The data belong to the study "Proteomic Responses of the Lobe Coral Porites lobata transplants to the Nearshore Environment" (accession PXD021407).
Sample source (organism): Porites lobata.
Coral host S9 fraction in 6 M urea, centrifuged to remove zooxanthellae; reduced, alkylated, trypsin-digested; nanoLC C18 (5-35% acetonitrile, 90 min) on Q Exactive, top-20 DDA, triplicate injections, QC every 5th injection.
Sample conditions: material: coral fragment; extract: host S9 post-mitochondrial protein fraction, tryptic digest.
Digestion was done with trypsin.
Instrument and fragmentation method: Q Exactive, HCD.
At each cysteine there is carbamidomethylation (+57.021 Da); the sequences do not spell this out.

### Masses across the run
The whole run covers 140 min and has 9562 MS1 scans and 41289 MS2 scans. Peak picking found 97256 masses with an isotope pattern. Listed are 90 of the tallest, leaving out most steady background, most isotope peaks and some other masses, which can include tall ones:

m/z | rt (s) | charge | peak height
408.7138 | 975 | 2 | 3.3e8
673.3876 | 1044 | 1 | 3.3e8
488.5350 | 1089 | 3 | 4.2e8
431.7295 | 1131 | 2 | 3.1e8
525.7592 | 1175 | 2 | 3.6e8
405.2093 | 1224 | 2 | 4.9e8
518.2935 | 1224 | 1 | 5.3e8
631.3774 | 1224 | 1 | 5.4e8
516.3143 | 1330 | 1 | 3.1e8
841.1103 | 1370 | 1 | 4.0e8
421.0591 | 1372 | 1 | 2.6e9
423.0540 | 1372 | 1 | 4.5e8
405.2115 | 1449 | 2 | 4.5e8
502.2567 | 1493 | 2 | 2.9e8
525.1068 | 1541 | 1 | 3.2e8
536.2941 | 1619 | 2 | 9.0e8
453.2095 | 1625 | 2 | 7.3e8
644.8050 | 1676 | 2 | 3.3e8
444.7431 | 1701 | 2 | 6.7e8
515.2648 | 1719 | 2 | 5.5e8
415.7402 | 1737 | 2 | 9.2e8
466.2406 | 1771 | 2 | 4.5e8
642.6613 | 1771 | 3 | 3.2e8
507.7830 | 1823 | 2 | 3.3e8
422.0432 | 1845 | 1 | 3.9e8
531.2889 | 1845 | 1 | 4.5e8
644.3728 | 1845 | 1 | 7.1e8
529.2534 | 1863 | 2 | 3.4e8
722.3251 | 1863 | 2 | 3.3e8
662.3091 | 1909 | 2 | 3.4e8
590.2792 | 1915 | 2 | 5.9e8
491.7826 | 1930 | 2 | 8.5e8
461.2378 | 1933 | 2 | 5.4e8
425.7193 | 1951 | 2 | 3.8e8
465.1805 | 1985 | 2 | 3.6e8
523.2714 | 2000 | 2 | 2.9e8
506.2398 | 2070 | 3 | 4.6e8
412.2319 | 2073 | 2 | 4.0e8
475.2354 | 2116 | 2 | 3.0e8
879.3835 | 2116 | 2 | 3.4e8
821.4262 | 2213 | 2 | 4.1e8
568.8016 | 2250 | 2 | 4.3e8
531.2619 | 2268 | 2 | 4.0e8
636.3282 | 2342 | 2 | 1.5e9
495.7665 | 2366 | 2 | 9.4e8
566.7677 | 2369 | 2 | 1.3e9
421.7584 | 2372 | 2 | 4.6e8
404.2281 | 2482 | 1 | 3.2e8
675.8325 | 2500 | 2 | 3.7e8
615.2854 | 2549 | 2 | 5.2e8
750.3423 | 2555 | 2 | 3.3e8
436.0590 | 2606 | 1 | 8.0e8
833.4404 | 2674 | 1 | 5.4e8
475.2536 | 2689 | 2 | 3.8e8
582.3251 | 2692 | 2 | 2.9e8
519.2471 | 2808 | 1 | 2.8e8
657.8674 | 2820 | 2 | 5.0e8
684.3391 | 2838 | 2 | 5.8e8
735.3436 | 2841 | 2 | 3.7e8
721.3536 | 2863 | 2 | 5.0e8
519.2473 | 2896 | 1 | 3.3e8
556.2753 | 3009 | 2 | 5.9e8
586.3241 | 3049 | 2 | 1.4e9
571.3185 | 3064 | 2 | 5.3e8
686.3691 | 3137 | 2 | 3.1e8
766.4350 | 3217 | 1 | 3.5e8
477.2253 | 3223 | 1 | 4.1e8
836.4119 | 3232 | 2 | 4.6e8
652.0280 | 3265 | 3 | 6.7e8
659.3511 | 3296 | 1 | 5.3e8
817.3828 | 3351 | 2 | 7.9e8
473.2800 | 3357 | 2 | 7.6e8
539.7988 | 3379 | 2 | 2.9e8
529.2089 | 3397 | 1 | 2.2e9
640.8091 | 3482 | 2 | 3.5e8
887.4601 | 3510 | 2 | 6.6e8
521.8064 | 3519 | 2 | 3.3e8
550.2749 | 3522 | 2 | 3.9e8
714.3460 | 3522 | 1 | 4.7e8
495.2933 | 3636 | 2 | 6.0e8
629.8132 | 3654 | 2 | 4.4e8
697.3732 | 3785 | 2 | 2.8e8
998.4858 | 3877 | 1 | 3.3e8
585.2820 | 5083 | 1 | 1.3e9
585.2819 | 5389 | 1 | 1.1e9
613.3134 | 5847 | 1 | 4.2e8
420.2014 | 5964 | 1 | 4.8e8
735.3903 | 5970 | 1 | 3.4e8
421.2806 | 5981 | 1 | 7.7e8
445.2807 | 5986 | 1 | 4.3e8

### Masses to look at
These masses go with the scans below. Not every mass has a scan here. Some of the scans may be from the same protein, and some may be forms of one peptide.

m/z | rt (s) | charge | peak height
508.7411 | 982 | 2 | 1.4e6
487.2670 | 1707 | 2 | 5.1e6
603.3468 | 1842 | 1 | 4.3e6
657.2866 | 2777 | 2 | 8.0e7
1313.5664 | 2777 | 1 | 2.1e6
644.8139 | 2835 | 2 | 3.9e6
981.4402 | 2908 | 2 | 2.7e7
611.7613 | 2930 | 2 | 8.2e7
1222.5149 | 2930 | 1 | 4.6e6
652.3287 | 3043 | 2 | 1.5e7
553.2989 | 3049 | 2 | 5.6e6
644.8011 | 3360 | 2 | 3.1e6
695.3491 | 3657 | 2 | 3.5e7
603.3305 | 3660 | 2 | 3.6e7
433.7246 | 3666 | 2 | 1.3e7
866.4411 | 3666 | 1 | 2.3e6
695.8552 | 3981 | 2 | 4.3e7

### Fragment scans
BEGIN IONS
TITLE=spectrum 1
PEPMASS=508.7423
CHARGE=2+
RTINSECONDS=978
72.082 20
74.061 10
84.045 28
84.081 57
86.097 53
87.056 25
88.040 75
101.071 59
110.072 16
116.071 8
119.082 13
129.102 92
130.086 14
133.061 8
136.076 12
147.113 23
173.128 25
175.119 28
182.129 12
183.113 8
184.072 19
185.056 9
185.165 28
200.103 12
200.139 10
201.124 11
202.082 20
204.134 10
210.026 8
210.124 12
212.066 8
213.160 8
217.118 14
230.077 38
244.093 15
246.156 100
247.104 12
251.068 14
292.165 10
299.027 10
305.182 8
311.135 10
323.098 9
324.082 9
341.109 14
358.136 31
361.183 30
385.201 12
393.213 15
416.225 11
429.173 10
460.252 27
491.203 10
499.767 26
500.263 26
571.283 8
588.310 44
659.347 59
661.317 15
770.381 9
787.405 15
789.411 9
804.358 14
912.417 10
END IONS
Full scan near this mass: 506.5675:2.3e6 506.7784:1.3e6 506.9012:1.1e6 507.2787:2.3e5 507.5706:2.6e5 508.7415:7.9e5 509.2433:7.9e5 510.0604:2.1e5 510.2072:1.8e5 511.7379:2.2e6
Marked peaks: 175.119 is y1; 246.156 is y2; 361.183 is y3; 460.252 is y4; 588.310 is y5; 659.347 is y6; 787.405 is y7; 230.077 is b2; 358.136 is b3; 429.173 is b4; 571.283 is y5-NH3; 770.381 is y7-NH3; 385.201 is y7-H2O(2+); 212.066 is b2-H2O; 341.109 is b3-NH3; 87.056 is a1; 202.082 is a2; 72.082 is imm V; 84.045 is imm Q-NH3; 88.040 is imm D; 101.071 is imm Q
Proposed peptide: NDQAQVDAR [99%]
From: Argininosuccinate lyase (PLOB_00026494, A0ABN8RVU9)

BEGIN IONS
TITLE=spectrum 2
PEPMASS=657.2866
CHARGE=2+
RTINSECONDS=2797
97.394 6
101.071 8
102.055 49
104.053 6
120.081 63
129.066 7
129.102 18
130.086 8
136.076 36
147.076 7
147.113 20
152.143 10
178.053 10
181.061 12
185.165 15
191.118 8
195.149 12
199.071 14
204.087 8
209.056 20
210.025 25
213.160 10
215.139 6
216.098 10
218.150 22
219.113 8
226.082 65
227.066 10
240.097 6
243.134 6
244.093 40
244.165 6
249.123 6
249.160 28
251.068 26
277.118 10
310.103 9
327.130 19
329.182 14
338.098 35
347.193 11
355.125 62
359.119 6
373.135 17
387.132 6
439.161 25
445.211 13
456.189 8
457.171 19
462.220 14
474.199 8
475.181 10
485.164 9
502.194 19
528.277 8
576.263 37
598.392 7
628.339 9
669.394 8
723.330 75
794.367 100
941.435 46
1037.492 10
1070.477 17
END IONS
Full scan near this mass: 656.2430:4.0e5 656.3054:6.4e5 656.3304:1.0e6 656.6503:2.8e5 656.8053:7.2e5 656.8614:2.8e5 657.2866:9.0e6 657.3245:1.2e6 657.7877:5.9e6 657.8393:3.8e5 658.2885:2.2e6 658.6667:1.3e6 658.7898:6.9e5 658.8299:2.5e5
Marked peaks: 147.113 is y1; 218.150 is y2; 347.193 is y3; 462.220 is y4; 576.263 is y5; 723.330 is y6; 794.367 is y7; 941.435 is y8; 1070.477 is y9; 244.093 is b2; 373.135 is b3; 129.102 is y1-H2O; 130.086 is y1-NH3; 329.182 is y3-H2O; 226.082 is b2-H2O; 227.066 is b2-NH3; 355.125 is b3-H2O; 502.194 is b4-H2O; 102.055 is a1; 216.098 is a2; 191.118 is int(FA-CO); 219.113 is int(FA); 249.123 is int(EF-CO); 277.118 is int(EF); 359.119 is int(NDE); 120.081 is imm F
Proposed peptide: ENEFAFNDEAK [99%]
From: inorganic diphosphatase (PLOB_00001325, A0ABN8Q2F2)

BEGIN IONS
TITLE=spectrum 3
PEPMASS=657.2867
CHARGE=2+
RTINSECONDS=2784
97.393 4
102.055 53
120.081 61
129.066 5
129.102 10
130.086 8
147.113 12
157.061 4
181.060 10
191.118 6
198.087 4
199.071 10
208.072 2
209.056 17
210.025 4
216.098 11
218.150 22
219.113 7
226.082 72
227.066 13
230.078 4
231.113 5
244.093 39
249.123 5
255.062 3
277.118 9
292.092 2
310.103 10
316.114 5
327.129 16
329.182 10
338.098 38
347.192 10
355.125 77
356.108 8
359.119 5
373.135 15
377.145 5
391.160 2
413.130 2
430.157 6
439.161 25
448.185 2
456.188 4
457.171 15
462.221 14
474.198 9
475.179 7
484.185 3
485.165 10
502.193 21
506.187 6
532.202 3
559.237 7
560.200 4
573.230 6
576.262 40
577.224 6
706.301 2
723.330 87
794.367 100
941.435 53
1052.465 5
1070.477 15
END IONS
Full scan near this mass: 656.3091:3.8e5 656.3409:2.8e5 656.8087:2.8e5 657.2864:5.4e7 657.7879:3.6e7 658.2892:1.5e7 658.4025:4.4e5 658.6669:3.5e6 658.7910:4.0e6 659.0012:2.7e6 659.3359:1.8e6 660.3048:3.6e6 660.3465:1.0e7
Same precursor as scan 2 and at about the same time. The peaks in common include scan 2's y2, y3, y4, y5, y6, y7, y8 and y9.
Marked peaks: 147.113 is y1; 218.150 is y2; 347.192 is y3; 462.221 is y4; 576.262 is y5; 723.330 is y6; 794.367 is y7; 941.435 is y8; 1070.477 is y9; 244.093 is b2; 373.135 is b3; 129.102 is y1-H2O; 130.086 is y1-NH3; 329.182 is y3-H2O; 559.237 is y5-NH3; 706.301 is y6-NH3; 1052.465 is y9-H2O; 226.082 is b2-H2O; 227.066 is b2-NH3; 355.125 is b3-H2O; 356.108 is b3-NH3; 502.193 is b4-H2O; 573.230 is b5-H2O; 102.055 is a1; 216.098 is a2; 191.118 is int(FA-CO); 219.113 is int(FA); 230.078 is int(ND); 249.123 is int(EF-CO); 277.118 is int(EF); 316.114 is int(DEA); 359.119 is int(NDE); 377.145 is int(FND); 391.160 is int(NEF); 430.157 is int(NDEA); 448.185 is int(AFND); 506.187 is int(FNDE); 120.081 is imm F
Proposed peptide: ENEFAFNDEAK [99%]
From: inorganic diphosphatase (PLOB_00001325, A0ABN8Q2F2)

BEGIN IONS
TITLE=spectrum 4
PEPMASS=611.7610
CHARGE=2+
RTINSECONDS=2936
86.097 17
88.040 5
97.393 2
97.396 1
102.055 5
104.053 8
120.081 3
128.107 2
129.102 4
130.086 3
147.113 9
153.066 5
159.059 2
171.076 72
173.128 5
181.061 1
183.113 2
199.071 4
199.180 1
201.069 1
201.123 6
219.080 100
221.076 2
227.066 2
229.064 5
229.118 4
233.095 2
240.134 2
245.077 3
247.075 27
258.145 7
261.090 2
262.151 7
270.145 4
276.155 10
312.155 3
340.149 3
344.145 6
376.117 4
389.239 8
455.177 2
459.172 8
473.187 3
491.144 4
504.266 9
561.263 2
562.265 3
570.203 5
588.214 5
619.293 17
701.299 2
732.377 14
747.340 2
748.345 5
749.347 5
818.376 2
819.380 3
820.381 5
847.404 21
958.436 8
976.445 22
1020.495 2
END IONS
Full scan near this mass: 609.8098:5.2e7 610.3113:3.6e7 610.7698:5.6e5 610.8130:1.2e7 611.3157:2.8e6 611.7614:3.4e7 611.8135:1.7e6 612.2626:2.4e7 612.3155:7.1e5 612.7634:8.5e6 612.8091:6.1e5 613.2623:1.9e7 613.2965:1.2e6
Marked peaks: 147.113 is y1; 276.155 is y2; 389.239 is y3; 504.266 is y4; 619.293 is y5; 732.377 is y6; 847.404 is y7; 976.445 is y8; 247.075 is b2; 376.117 is b3; 491.144 is b4; 129.102 is y1-H2O; 130.086 is y1-NH3; 258.145 is y2-H2O; 958.436 is y8-H2O; 229.064 is b2-H2O; 88.040 is a1; 219.080 is a2; 201.123 is int(DI-CO); 227.066 is int(ED-H2O); 229.118 is int(DI); 233.095 is int(ME-CO); 245.077 is int(ED); 261.090 is int(ME); 344.145 is int(DID); 459.172 is int(DIDD); 473.187 is int(EDID); 86.097 is imm L/I; 102.055 is imm E; 104.053 is imm M
Proposed peptide: DMEDIDDIEK [99%]
From: inorganic diphosphatase (PLOB_00001325, A0ABN8Q2F2)

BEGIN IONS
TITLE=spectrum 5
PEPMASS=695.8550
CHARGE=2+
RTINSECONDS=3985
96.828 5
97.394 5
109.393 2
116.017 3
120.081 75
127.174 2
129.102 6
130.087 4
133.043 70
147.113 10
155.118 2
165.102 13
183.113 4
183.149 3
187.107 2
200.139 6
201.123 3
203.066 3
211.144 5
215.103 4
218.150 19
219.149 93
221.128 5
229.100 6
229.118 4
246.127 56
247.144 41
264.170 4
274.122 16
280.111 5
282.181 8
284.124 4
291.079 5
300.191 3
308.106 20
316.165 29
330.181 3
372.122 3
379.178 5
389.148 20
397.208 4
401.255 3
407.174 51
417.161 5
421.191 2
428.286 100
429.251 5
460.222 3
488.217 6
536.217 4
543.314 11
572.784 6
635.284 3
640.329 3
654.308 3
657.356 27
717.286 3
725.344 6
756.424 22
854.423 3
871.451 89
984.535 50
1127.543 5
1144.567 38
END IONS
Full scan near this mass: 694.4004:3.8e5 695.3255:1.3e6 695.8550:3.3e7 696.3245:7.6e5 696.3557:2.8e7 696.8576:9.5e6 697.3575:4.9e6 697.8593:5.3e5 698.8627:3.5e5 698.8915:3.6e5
Marked peaks: 147.113 is y1; 218.150 is y2; 428.286 is y4; 543.314 is y5; 657.356 is y6; 756.424 is y7; 871.451 is y8; 984.535 is y9; 1144.567 is y10; 572.784 is y10(2+); 247.144 is b2; 407.174 is b3; 635.284 is b5; 129.102 is y1-H2O; 130.087 is y1-NH3; 200.139 is y2-H2O; 201.123 is y2-NH3; 640.329 is y6-NH3; 854.423 is y8-NH3; 1127.543 is y10-NH3; 219.149 is a2; 379.178 is a3; 183.149 is int(PL-CO); 187.107 is int(DV-CO); 211.144 is int(PL); 215.103 is int(DV); 229.118 is int(ID); 246.127 is int(CI-CO); 274.122 is int(CI); 280.111 is int(FC-CO); 282.181 is int(PLA); 308.106 is int(FC); 389.148 is int(CID); 397.208 is int(DPLA); 421.191 is int(FCI); 488.217 is int(CIDV); 536.217 is int(FCID); 120.081 is imm F; 133.043 is imm C(cam)
Proposed peptide: VFCIDVNDPLAK [99%]
From: inorganic diphosphatase (PLOB_00001325, A0ABN8Q2F2)

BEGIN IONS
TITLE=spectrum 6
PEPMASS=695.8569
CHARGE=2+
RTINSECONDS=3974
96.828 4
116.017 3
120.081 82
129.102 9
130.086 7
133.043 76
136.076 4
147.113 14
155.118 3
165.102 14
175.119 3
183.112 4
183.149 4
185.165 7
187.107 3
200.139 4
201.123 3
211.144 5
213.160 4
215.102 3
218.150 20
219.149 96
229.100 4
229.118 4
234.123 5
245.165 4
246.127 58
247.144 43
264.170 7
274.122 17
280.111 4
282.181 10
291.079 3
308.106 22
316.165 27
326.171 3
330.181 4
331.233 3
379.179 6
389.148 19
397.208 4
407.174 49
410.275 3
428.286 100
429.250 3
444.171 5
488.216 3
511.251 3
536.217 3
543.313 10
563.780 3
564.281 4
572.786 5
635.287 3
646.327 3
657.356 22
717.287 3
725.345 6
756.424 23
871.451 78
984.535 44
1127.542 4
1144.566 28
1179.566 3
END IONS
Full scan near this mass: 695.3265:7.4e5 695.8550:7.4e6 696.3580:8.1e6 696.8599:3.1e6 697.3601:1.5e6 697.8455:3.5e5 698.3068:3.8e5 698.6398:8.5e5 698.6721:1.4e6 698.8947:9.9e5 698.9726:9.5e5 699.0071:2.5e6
The same precursor as scan 5 and at about the same time. The peaks in common include that scan's y4, y5, y6, y7, y8, y9, y10 and y10(2+).
Marked peaks: 147.113 is y1; 218.150 is y2; 331.233 is y3; 428.286 is y4; 543.313 is y5; 657.356 is y6; 756.424 is y7; 871.451 is y8; 984.535 is y9; 1144.566 is y10; 572.786 is y10(2+); 646.327 is y11(2+); 247.144 is b2; 407.174 is b3; 635.287 is b5; 129.102 is y1-H2O; 130.086 is y1-NH3; 200.139 is y2-H2O; 201.123 is y2-NH3; 410.275 is y4-H2O; 1127.542 is y10-NH3; 563.780 is y10-H2O(2+); 219.149 is a2; 379.179 is a3; 183.149 is int(PL-CO); 187.107 is int(DV-CO); 211.144 is int(PL); 215.102 is int(DV); 229.118 is int(ID); 246.127 is int(CI-CO); 274.122 is int(CI); 280.111 is int(FC-CO); 282.181 is int(PLA); 308.106 is int(FC); 326.171 is int(DPL); 389.148 is int(CID); 397.208 is int(DPLA); 444.171 is int(DVND); 488.216 is int(CIDV); 536.217 is int(FCID); 120.081 is imm F; 133.043 is imm C(cam); 564.281 is y10-H2O(2+) 13C
Proposed peptide: VFCIDVNDPLAK [99%]
From: inorganic diphosphatase (PLOB_00001325, A0ABN8Q2F2)

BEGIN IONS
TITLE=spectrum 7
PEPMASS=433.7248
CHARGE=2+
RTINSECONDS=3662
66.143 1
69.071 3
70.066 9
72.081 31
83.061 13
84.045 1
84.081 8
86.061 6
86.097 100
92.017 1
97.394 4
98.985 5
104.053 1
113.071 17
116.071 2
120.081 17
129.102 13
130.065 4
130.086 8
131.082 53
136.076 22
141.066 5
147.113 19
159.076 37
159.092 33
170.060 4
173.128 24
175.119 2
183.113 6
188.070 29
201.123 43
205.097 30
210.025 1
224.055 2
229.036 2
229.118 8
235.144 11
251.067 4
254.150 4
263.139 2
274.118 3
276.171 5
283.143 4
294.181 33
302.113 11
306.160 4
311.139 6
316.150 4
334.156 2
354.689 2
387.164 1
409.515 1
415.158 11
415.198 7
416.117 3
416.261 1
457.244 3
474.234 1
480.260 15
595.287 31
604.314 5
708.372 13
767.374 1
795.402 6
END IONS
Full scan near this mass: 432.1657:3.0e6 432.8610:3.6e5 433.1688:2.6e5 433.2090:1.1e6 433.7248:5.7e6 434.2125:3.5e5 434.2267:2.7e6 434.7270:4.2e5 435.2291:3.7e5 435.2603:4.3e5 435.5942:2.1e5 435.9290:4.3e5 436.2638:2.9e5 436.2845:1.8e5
Marked peaks: 147.113 is y1; 294.181 is y2; 480.260 is y3; 595.287 is y4; 708.372 is y5; 354.689 is y5(2+); 795.402 is y6; 159.076 is b2; 129.102 is y1-H2O; 130.086 is y1-NH3; 276.171 is y2-H2O; 141.066 is b2-H2O; 254.150 is b3-H2O; 131.082 is a2; 173.128 is int(SI-CO); 183.113 is int(SI-H2O); 201.123 is int(SI); 229.118 is int(ID); 274.118 is int(DW-CO); 302.113 is int(DW); 306.160 is int(WF-CO); 316.150 is int(SID); 334.156 is int(WF); 415.198 is int(IDW); 84.081 is imm K-NH3; 86.097 is imm L/I; 120.081 is imm F; 159.092 is imm W
Proposed peptide: ASIDWFK [99%]
From: inorganic diphosphatase (PLOB_00001325, A0ABN8Q2F2)

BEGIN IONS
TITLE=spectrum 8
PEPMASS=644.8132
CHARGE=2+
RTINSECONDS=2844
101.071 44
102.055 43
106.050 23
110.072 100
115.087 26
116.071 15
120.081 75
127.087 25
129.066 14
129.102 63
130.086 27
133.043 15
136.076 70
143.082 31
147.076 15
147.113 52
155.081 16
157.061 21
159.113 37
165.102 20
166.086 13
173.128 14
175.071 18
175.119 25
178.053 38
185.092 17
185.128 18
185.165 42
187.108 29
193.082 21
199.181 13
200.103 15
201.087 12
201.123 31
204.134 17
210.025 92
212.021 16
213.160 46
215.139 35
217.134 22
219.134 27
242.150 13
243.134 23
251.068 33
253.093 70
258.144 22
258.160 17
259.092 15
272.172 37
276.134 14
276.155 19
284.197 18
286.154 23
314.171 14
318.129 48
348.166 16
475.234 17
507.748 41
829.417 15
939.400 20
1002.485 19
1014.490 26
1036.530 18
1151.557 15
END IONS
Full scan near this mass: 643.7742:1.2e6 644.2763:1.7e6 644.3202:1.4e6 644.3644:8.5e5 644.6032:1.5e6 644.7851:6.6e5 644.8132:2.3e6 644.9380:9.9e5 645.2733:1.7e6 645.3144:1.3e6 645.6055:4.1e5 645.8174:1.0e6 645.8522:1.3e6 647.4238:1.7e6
Marked peaks: 147.113 is y1; 276.155 is y2; 1036.530 is y9; 1151.557 is y10; 253.093 is b2; 129.102 is y1-H2O; 130.086 is y1-NH3; 258.144 is y2-H2O; 348.166 is b3-H2O; 102.055 is imm E; 110.072 is imm H; 120.081 is imm F
Proposed peptide: HDISLFANDEK [75%]
From: inorganic diphosphatase (PLOB_00001325, A0ABN8Q2F2), if the peptide is right

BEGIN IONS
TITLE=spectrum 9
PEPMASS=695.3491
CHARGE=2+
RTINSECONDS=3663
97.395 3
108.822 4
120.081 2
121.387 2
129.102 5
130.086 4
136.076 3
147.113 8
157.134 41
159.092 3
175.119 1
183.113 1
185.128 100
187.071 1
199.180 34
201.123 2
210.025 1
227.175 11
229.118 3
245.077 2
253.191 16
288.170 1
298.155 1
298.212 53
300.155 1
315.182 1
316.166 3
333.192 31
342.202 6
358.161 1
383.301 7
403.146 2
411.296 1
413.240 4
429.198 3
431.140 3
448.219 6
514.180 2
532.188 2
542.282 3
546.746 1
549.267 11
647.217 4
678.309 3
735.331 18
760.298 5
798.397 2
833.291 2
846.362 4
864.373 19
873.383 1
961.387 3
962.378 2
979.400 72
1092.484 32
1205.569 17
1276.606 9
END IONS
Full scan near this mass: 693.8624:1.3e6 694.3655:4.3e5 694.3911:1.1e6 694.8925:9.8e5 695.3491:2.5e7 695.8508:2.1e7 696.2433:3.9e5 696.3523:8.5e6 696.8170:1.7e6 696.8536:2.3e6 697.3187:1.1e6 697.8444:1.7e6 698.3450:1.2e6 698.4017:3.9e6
Marked peaks: 147.113 is y1; 333.192 is y2; 448.219 is y3; 549.267 is y4; 678.309 is y5; 735.331 is y6; 864.373 is y7; 979.400 is y8; 1092.484 is y9; 546.746 is y9(2+); 1205.569 is y10; 1276.606 is y11; 185.128 is b2; 298.212 is b3; 411.296 is b4; 129.102 is y1-H2O; 130.086 is y1-NH3; 315.182 is y2-H2O; 316.166 is y2-NH3; 846.362 is y7-H2O; 961.387 is y8-H2O; 962.378 is y8-NH3; 157.134 is a2; 383.301 is a4; 187.071 is int(EG); 199.180 is int(LI-CO); 201.123 is int(ID-CO); 227.175 is int(LI); 229.118 is int(ID); 245.077 is int(DE); 342.202 is int(LID); 358.161 is int(IDE); 403.146 is int(GETD); 413.240 is int(ALID); 431.140 is int(DEGE); 159.092 is imm W
Proposed peptide: IALIDEGETDWK [99%]
From: inorganic diphosphatase (PLOB_00001325, A0ABN8Q2F2)

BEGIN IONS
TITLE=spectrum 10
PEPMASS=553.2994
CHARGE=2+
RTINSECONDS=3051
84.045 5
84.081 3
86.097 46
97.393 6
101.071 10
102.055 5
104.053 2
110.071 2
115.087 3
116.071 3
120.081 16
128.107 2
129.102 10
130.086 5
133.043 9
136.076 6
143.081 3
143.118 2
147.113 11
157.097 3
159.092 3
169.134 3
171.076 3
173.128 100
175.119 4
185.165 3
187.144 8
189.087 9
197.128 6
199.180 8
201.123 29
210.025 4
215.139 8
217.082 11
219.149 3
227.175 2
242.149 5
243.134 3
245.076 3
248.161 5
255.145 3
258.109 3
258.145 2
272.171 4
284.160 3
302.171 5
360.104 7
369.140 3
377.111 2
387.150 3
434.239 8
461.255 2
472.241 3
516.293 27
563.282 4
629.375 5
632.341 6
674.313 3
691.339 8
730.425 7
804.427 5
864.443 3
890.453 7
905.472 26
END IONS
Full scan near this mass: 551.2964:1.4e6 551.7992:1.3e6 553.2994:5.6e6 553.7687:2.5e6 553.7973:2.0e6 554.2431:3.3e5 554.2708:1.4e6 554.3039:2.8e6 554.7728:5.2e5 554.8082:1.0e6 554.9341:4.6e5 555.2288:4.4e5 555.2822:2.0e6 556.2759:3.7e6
Marked peaks: 147.113 is y1; 248.161 is y2; 434.239 is y3; 563.282 is y4; 691.339 is y5; 804.427 is y6; 905.472 is y7; 201.123 is b2; 302.171 is b3; 129.102 is y1-H2O; 130.086 is y1-NH3; 674.313 is y5-NH3; 284.160 is b3-H2O; 173.128 is a2; 187.144 is int(TL-CO); 197.128 is int(TL-H2O); 215.139 is int(TL); 242.149 is int(LQ); 258.109 is int(QE); 472.241 is int(TLQE); 84.045 is imm E-H2O; 84.081 is imm K-NH3; 86.097 is imm L/I; 101.071 is imm Q; 102.055 is imm E; 159.092 is imm W
Proposed peptide: TVTLQEWTK [99%]
From: EF-hand domain-containing protein (PLOB_00009748, A0ABN8QTP5)

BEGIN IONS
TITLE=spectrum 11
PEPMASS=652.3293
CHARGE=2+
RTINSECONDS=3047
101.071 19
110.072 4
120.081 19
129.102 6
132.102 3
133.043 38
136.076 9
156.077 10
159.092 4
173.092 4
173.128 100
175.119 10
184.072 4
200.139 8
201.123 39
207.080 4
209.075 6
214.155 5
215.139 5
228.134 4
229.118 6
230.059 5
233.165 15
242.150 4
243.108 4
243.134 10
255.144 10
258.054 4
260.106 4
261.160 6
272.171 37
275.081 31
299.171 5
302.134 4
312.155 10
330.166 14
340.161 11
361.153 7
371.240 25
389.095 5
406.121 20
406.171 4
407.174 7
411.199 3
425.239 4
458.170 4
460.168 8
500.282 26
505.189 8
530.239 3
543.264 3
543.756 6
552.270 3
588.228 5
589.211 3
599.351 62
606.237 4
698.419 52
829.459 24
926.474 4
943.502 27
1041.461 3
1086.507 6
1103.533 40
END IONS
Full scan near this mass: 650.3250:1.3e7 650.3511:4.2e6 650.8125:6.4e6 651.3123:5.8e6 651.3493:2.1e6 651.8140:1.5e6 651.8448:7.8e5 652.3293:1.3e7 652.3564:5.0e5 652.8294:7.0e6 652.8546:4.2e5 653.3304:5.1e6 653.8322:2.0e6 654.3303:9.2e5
Marked peaks: 175.119 is y1; 272.171 is y2; 371.240 is y3; 500.282 is y4; 599.351 is y5; 698.419 is y6; 829.459 is y7; 943.502 is y8; 1103.533 is y9; 552.270 is y9(2+); 201.123 is b2; 361.153 is b3; 606.237 is b5; 255.144 is y2-NH3; 926.474 is y8-NH3; 1086.507 is y9-NH3; 543.264 is y9-H2O(2+); 543.756 is y9-NH3(2+); 458.170 is b4-NH3; 588.228 is b5-H2O; 589.211 is b5-NH3; 173.128 is a2; 229.118 is int(VE); 260.106 is int(VC); 275.081 is int(CN); 406.121 is int(CNM); 425.239 is int(VEVP); 505.189 is int(VCNM); 133.043 is imm C(cam)
Proposed peptide: TVCNMVVEVPR [99%]
From: inorganic diphosphatase (PLOB_00001325, A0ABN8Q2F2)

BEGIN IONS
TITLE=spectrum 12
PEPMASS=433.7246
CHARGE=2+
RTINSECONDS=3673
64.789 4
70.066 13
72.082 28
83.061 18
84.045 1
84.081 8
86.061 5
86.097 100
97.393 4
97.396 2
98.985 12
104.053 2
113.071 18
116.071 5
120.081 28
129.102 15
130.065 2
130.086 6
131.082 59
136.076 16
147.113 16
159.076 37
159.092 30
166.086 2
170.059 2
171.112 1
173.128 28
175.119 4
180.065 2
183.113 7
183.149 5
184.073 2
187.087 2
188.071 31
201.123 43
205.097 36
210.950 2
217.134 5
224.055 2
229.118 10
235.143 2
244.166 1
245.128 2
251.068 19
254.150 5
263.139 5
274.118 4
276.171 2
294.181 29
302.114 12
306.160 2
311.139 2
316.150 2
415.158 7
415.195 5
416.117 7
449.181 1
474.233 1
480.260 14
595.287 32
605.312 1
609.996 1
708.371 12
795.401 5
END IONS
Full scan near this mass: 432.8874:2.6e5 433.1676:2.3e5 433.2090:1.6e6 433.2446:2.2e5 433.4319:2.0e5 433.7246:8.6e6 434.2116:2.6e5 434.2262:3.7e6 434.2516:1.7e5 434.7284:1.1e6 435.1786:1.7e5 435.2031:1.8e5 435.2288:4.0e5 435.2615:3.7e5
Same precursor as scan 7 and at about the same time. Shared peaks include that scan's b2, y1, y2, y3, y4, y5 and y6.
Marked peaks: 147.113 is y1; 294.181 is y2; 480.260 is y3; 595.287 is y4; 708.371 is y5; 795.401 is y6; 159.076 is b2; 129.102 is y1-H2O; 130.086 is y1-NH3; 276.171 is y2-H2O; 254.150 is b3-H2O; 131.082 is a2; 244.166 is a3; 173.128 is int(SI-CO); 183.113 is int(SI-H2O); 201.123 is int(SI); 229.118 is int(ID); 274.118 is int(DW-CO); 302.114 is int(DW); 316.150 is int(SID); 415.195 is int(IDW); 449.181 is int(DWF); 84.081 is imm K-NH3; 86.097 is imm L/I; 120.081 is imm F; 159.092 is imm W
Proposed peptide: ASIDWFK [99%]
From: inorganic diphosphatase (PLOB_00001325, A0ABN8Q2F2)

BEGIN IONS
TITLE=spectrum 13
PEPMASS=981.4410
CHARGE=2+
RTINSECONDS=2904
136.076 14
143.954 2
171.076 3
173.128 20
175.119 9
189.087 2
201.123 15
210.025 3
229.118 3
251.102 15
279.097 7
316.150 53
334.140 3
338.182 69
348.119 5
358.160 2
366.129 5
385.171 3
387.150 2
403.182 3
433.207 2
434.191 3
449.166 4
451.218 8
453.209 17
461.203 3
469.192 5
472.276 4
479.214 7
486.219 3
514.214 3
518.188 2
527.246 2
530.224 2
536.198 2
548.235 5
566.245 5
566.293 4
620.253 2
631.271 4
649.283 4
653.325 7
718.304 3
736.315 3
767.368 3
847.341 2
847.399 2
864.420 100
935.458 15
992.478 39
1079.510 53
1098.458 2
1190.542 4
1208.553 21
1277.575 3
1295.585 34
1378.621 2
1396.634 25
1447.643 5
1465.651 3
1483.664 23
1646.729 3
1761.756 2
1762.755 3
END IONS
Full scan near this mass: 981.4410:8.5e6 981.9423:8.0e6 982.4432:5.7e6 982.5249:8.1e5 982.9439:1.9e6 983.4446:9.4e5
Marked peaks: no ion series assigned
Proposed peptide: no confident match

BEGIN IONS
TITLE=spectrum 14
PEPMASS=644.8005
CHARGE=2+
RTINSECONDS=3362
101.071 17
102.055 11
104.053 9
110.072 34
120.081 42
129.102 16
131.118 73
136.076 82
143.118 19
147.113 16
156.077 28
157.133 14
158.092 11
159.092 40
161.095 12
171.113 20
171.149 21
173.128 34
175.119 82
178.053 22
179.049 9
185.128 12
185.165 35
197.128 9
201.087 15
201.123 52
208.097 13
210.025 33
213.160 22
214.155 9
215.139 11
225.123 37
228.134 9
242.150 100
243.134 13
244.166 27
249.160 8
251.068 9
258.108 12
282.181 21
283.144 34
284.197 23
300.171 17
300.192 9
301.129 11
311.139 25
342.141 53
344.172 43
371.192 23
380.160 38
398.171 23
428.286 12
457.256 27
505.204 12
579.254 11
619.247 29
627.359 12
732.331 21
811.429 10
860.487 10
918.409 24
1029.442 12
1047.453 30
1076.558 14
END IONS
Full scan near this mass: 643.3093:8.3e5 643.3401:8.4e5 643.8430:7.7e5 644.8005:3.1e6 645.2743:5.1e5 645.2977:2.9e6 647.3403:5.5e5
Marked peaks: 342.141 is y3; 505.204 is y4; 619.247 is y5; 732.331 is y6; 918.409 is y7; 1047.453 is y8; 242.150 is b2; 371.192 is b3; 1029.442 is y8-H2O; 579.254 is y9-H2O(2+); 225.123 is b2-NH3; 214.155 is a2; 101.071 is imm Q; 102.055 is imm E; 110.072 is imm H; 136.076 is imm Y; 159.092 is imm W
Proposed peptide: LQEWLNYHGE [90%]
From: Argininosuccinate lyase (PLOB_00026494, A0ABN8RVU9)

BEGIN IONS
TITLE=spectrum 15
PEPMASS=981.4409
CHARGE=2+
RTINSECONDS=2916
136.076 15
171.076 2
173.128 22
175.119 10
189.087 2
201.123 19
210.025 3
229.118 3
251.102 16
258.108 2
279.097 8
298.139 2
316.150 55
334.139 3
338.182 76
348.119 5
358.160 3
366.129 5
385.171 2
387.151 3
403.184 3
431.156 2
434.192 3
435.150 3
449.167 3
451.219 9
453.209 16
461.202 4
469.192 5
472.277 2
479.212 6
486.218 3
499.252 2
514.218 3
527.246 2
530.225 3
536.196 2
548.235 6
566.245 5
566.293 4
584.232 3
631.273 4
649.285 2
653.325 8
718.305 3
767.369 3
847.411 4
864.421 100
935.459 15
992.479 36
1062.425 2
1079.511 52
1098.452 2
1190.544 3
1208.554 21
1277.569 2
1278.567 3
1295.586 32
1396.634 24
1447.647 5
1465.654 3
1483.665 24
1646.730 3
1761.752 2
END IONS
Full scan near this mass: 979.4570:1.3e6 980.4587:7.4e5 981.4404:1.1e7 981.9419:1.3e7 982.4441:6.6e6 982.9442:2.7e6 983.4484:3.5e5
Marked peaks: no ion series assigned
Proposed peptide: unassigned

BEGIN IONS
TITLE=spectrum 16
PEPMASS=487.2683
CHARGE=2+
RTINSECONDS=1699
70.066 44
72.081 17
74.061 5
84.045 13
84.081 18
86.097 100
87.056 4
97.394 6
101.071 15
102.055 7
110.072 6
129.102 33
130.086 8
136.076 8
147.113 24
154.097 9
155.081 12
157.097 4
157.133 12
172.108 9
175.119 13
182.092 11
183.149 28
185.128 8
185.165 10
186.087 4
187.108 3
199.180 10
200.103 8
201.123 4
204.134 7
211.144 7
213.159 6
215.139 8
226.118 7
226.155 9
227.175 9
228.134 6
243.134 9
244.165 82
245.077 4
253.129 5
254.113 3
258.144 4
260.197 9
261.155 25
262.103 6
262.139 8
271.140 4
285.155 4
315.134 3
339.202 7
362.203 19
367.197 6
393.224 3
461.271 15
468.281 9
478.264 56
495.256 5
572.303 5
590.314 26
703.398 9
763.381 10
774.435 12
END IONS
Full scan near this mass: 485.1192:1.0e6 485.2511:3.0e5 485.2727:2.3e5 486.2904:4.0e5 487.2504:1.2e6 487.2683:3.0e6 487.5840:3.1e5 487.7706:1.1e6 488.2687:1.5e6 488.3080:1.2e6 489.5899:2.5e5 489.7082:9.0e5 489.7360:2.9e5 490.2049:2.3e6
Marked peaks: 147.113 is y1; 204.134 is y2; 261.155 is y3; 362.203 is y4; 461.271 is y5; 590.314 is y6; 703.398 is y7; 774.435 is y8; 200.103 is b2; 271.140 is b3; 129.102 is y1-H2O; 130.086 is y1-NH3; 187.108 is y2-NH3; 572.303 is y6-H2O; 182.092 is b2-H2O; 253.129 is b3-H2O; 254.113 is b3-NH3; 367.197 is b4-NH3; 495.256 is b5-H2O; 101.071 is a1; 172.108 is a2; 478.264 is p-H2O(2+); 157.133 is int(AL-CO); 185.128 is int(AL); 201.123 is int(VT); 215.139 is int(LE-CO); 243.134 is int(LE); 258.144 is int(VTG); 72.081 is imm V; 74.061 is imm T; 84.045 is imm E-H2O; 84.081 is imm K-NH3; 86.097 is imm L/I; 102.055 is imm E
Proposed peptide: QAALEVTGGK [99%]
From: EF-hand domain-containing protein (PLOB_00009748, A0ABN8QTP5)

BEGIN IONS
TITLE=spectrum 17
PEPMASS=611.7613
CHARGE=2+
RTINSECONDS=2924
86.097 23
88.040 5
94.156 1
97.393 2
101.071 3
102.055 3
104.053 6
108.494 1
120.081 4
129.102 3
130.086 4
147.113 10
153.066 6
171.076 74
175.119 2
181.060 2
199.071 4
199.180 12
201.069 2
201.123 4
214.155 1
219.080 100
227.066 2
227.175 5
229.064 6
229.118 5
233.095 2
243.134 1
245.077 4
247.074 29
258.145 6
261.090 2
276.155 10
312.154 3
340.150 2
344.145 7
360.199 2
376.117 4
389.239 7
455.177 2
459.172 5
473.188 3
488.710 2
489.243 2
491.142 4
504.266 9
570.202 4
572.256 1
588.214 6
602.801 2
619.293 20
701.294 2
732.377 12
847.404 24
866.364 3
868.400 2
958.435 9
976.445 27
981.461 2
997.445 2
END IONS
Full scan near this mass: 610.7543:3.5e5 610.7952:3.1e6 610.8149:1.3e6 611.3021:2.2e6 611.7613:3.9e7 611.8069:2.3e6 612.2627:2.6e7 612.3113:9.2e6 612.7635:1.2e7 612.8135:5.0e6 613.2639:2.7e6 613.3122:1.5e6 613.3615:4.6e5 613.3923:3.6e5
The same precursor as scan 4 and at about the same time. The peaks in common include scan 4's y1, y2, y3, y4, y5, y6, y7 and y8.
Marked peaks: 147.113 is y1; 276.155 is y2; 389.239 is y3; 504.266 is y4; 619.293 is y5; 732.377 is y6; 847.404 is y7; 976.445 is y8; 247.074 is b2; 376.117 is b3; 491.142 is b4; 129.102 is y1-H2O; 130.086 is y1-NH3; 258.145 is y2-H2O; 958.435 is y8-H2O; 229.064 is b2-H2O; 88.040 is a1; 219.080 is a2; 201.123 is int(DI-CO); 227.066 is int(ED-H2O); 229.118 is int(DI); 233.095 is int(ME-CO); 243.134 is int(IE); 245.077 is int(ED); 261.090 is int(ME); 344.145 is int(DID); 459.172 is int(DIDD); 473.188 is int(EDID); 86.097 is imm L/I; 102.055 is imm E; 104.053 is imm M
Proposed peptide: DMEDIDDIEK [99%]
From: inorganic diphosphatase (PLOB_00001325, A0ABN8Q2F2)

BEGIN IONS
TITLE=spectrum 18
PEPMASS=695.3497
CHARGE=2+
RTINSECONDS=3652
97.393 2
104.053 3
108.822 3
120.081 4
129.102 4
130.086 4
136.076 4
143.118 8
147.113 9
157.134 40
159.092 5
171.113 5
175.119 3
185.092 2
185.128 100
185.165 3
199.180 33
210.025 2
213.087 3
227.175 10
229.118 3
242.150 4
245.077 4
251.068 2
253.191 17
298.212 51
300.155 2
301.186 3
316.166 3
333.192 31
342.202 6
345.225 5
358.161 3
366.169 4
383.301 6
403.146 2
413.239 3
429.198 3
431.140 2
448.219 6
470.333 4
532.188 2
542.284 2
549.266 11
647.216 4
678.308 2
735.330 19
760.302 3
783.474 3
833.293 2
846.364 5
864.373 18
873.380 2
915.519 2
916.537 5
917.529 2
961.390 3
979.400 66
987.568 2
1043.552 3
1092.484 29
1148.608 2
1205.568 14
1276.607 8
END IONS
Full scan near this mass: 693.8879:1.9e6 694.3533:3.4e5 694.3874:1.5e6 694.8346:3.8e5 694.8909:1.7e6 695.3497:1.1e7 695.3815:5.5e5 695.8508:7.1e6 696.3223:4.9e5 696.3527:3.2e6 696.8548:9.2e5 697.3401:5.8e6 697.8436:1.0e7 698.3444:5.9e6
Same precursor as scan 9 and at about the same time. Shared peaks include scan 9's y4, y5, y6, y7, y8, y9, y10 and y11.
Marked peaks: 147.113 is y1; 333.192 is y2; 448.219 is y3; 549.266 is y4; 678.308 is y5; 735.330 is y6; 864.373 is y7; 979.400 is y8; 1092.484 is y9; 1205.568 is y10; 1276.607 is y11; 185.128 is b2; 298.212 is b3; 129.102 is y1-H2O; 130.086 is y1-NH3; 316.166 is y2-NH3; 846.364 is y7-H2O; 961.390 is y8-H2O; 157.134 is a2; 199.180 is int(LI-CO); 227.175 is int(LI); 229.118 is int(ID); 245.077 is int(DE); 342.202 is int(LID); 358.161 is int(IDE); 403.146 is int(GETD); 413.239 is int(ALID); 431.140 is int(DEGE); 159.092 is imm W
Proposed peptide: IALIDEGETDWK [99%]
From: inorganic diphosphatase (PLOB_00001325, A0ABN8Q2F2)

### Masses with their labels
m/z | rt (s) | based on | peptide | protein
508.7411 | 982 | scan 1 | NDQAQVDAR | Argininosuccinate lyase (A0ABN8RVU9)
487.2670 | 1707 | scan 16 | QAALEVTGGK | EF-hand domain-containing protein (A0ABN8QTP5)
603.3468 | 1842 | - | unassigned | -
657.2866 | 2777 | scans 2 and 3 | ENEFAFNDEAK | inorganic diphosphatase (A0ABN8Q2F2)
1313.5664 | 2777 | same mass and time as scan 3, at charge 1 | ENEFAFNDEAK | inorganic diphosphatase (A0ABN8Q2F2)
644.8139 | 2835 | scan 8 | HDISLFANDEK (uncertain) | inorganic diphosphatase (A0ABN8Q2F2), if the peptide is right
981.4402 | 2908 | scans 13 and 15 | unassigned | -
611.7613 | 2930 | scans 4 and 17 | DMEDIDDIEK | inorganic diphosphatase (A0ABN8Q2F2)
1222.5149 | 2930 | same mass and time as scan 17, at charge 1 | DMEDIDDIEK | inorganic diphosphatase (A0ABN8Q2F2)
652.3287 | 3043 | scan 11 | TVCNMVVEVPR | inorganic diphosphatase (A0ABN8Q2F2)
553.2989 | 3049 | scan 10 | TVTLQEWTK | EF-hand domain-containing protein (A0ABN8QTP5)
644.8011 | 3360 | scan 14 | LQEWLNYHGE | Argininosuccinate lyase (A0ABN8RVU9)
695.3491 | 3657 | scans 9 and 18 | IALIDEGETDWK | inorganic diphosphatase (A0ABN8Q2F2)
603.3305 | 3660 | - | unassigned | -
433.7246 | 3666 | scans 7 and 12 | ASIDWFK | inorganic diphosphatase (A0ABN8Q2F2)
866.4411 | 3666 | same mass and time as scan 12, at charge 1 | ASIDWFK | inorganic diphosphatase (A0ABN8Q2F2)
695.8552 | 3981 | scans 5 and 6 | VFCIDVNDPLAK | inorganic diphosphatase (A0ABN8Q2F2)

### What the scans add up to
- Scans 1 and 14: 2 peptides of Argininosuccinate lyase (PLOB_00026494, A0ABN8RVU9). These scans cover residues 115-123 and 484-493 of its 493 residues.
- Scans 2, 3, 4, 5, 6, 7, 9, 11, 12, 17 and 18: 6 peptides of inorganic diphosphatase (PLOB_00001325, A0ABN8Q2F2). These scans cover residues 85-95, 187-220, 228-234 and 244-254 of its 286 residues. Scan 8 may belong here too.
- Scans 10 and 16: 2 peptides of EF-hand domain-containing protein (PLOB_00009748, A0ABN8QTP5). These scans cover residues 400-418 of its 511 residues.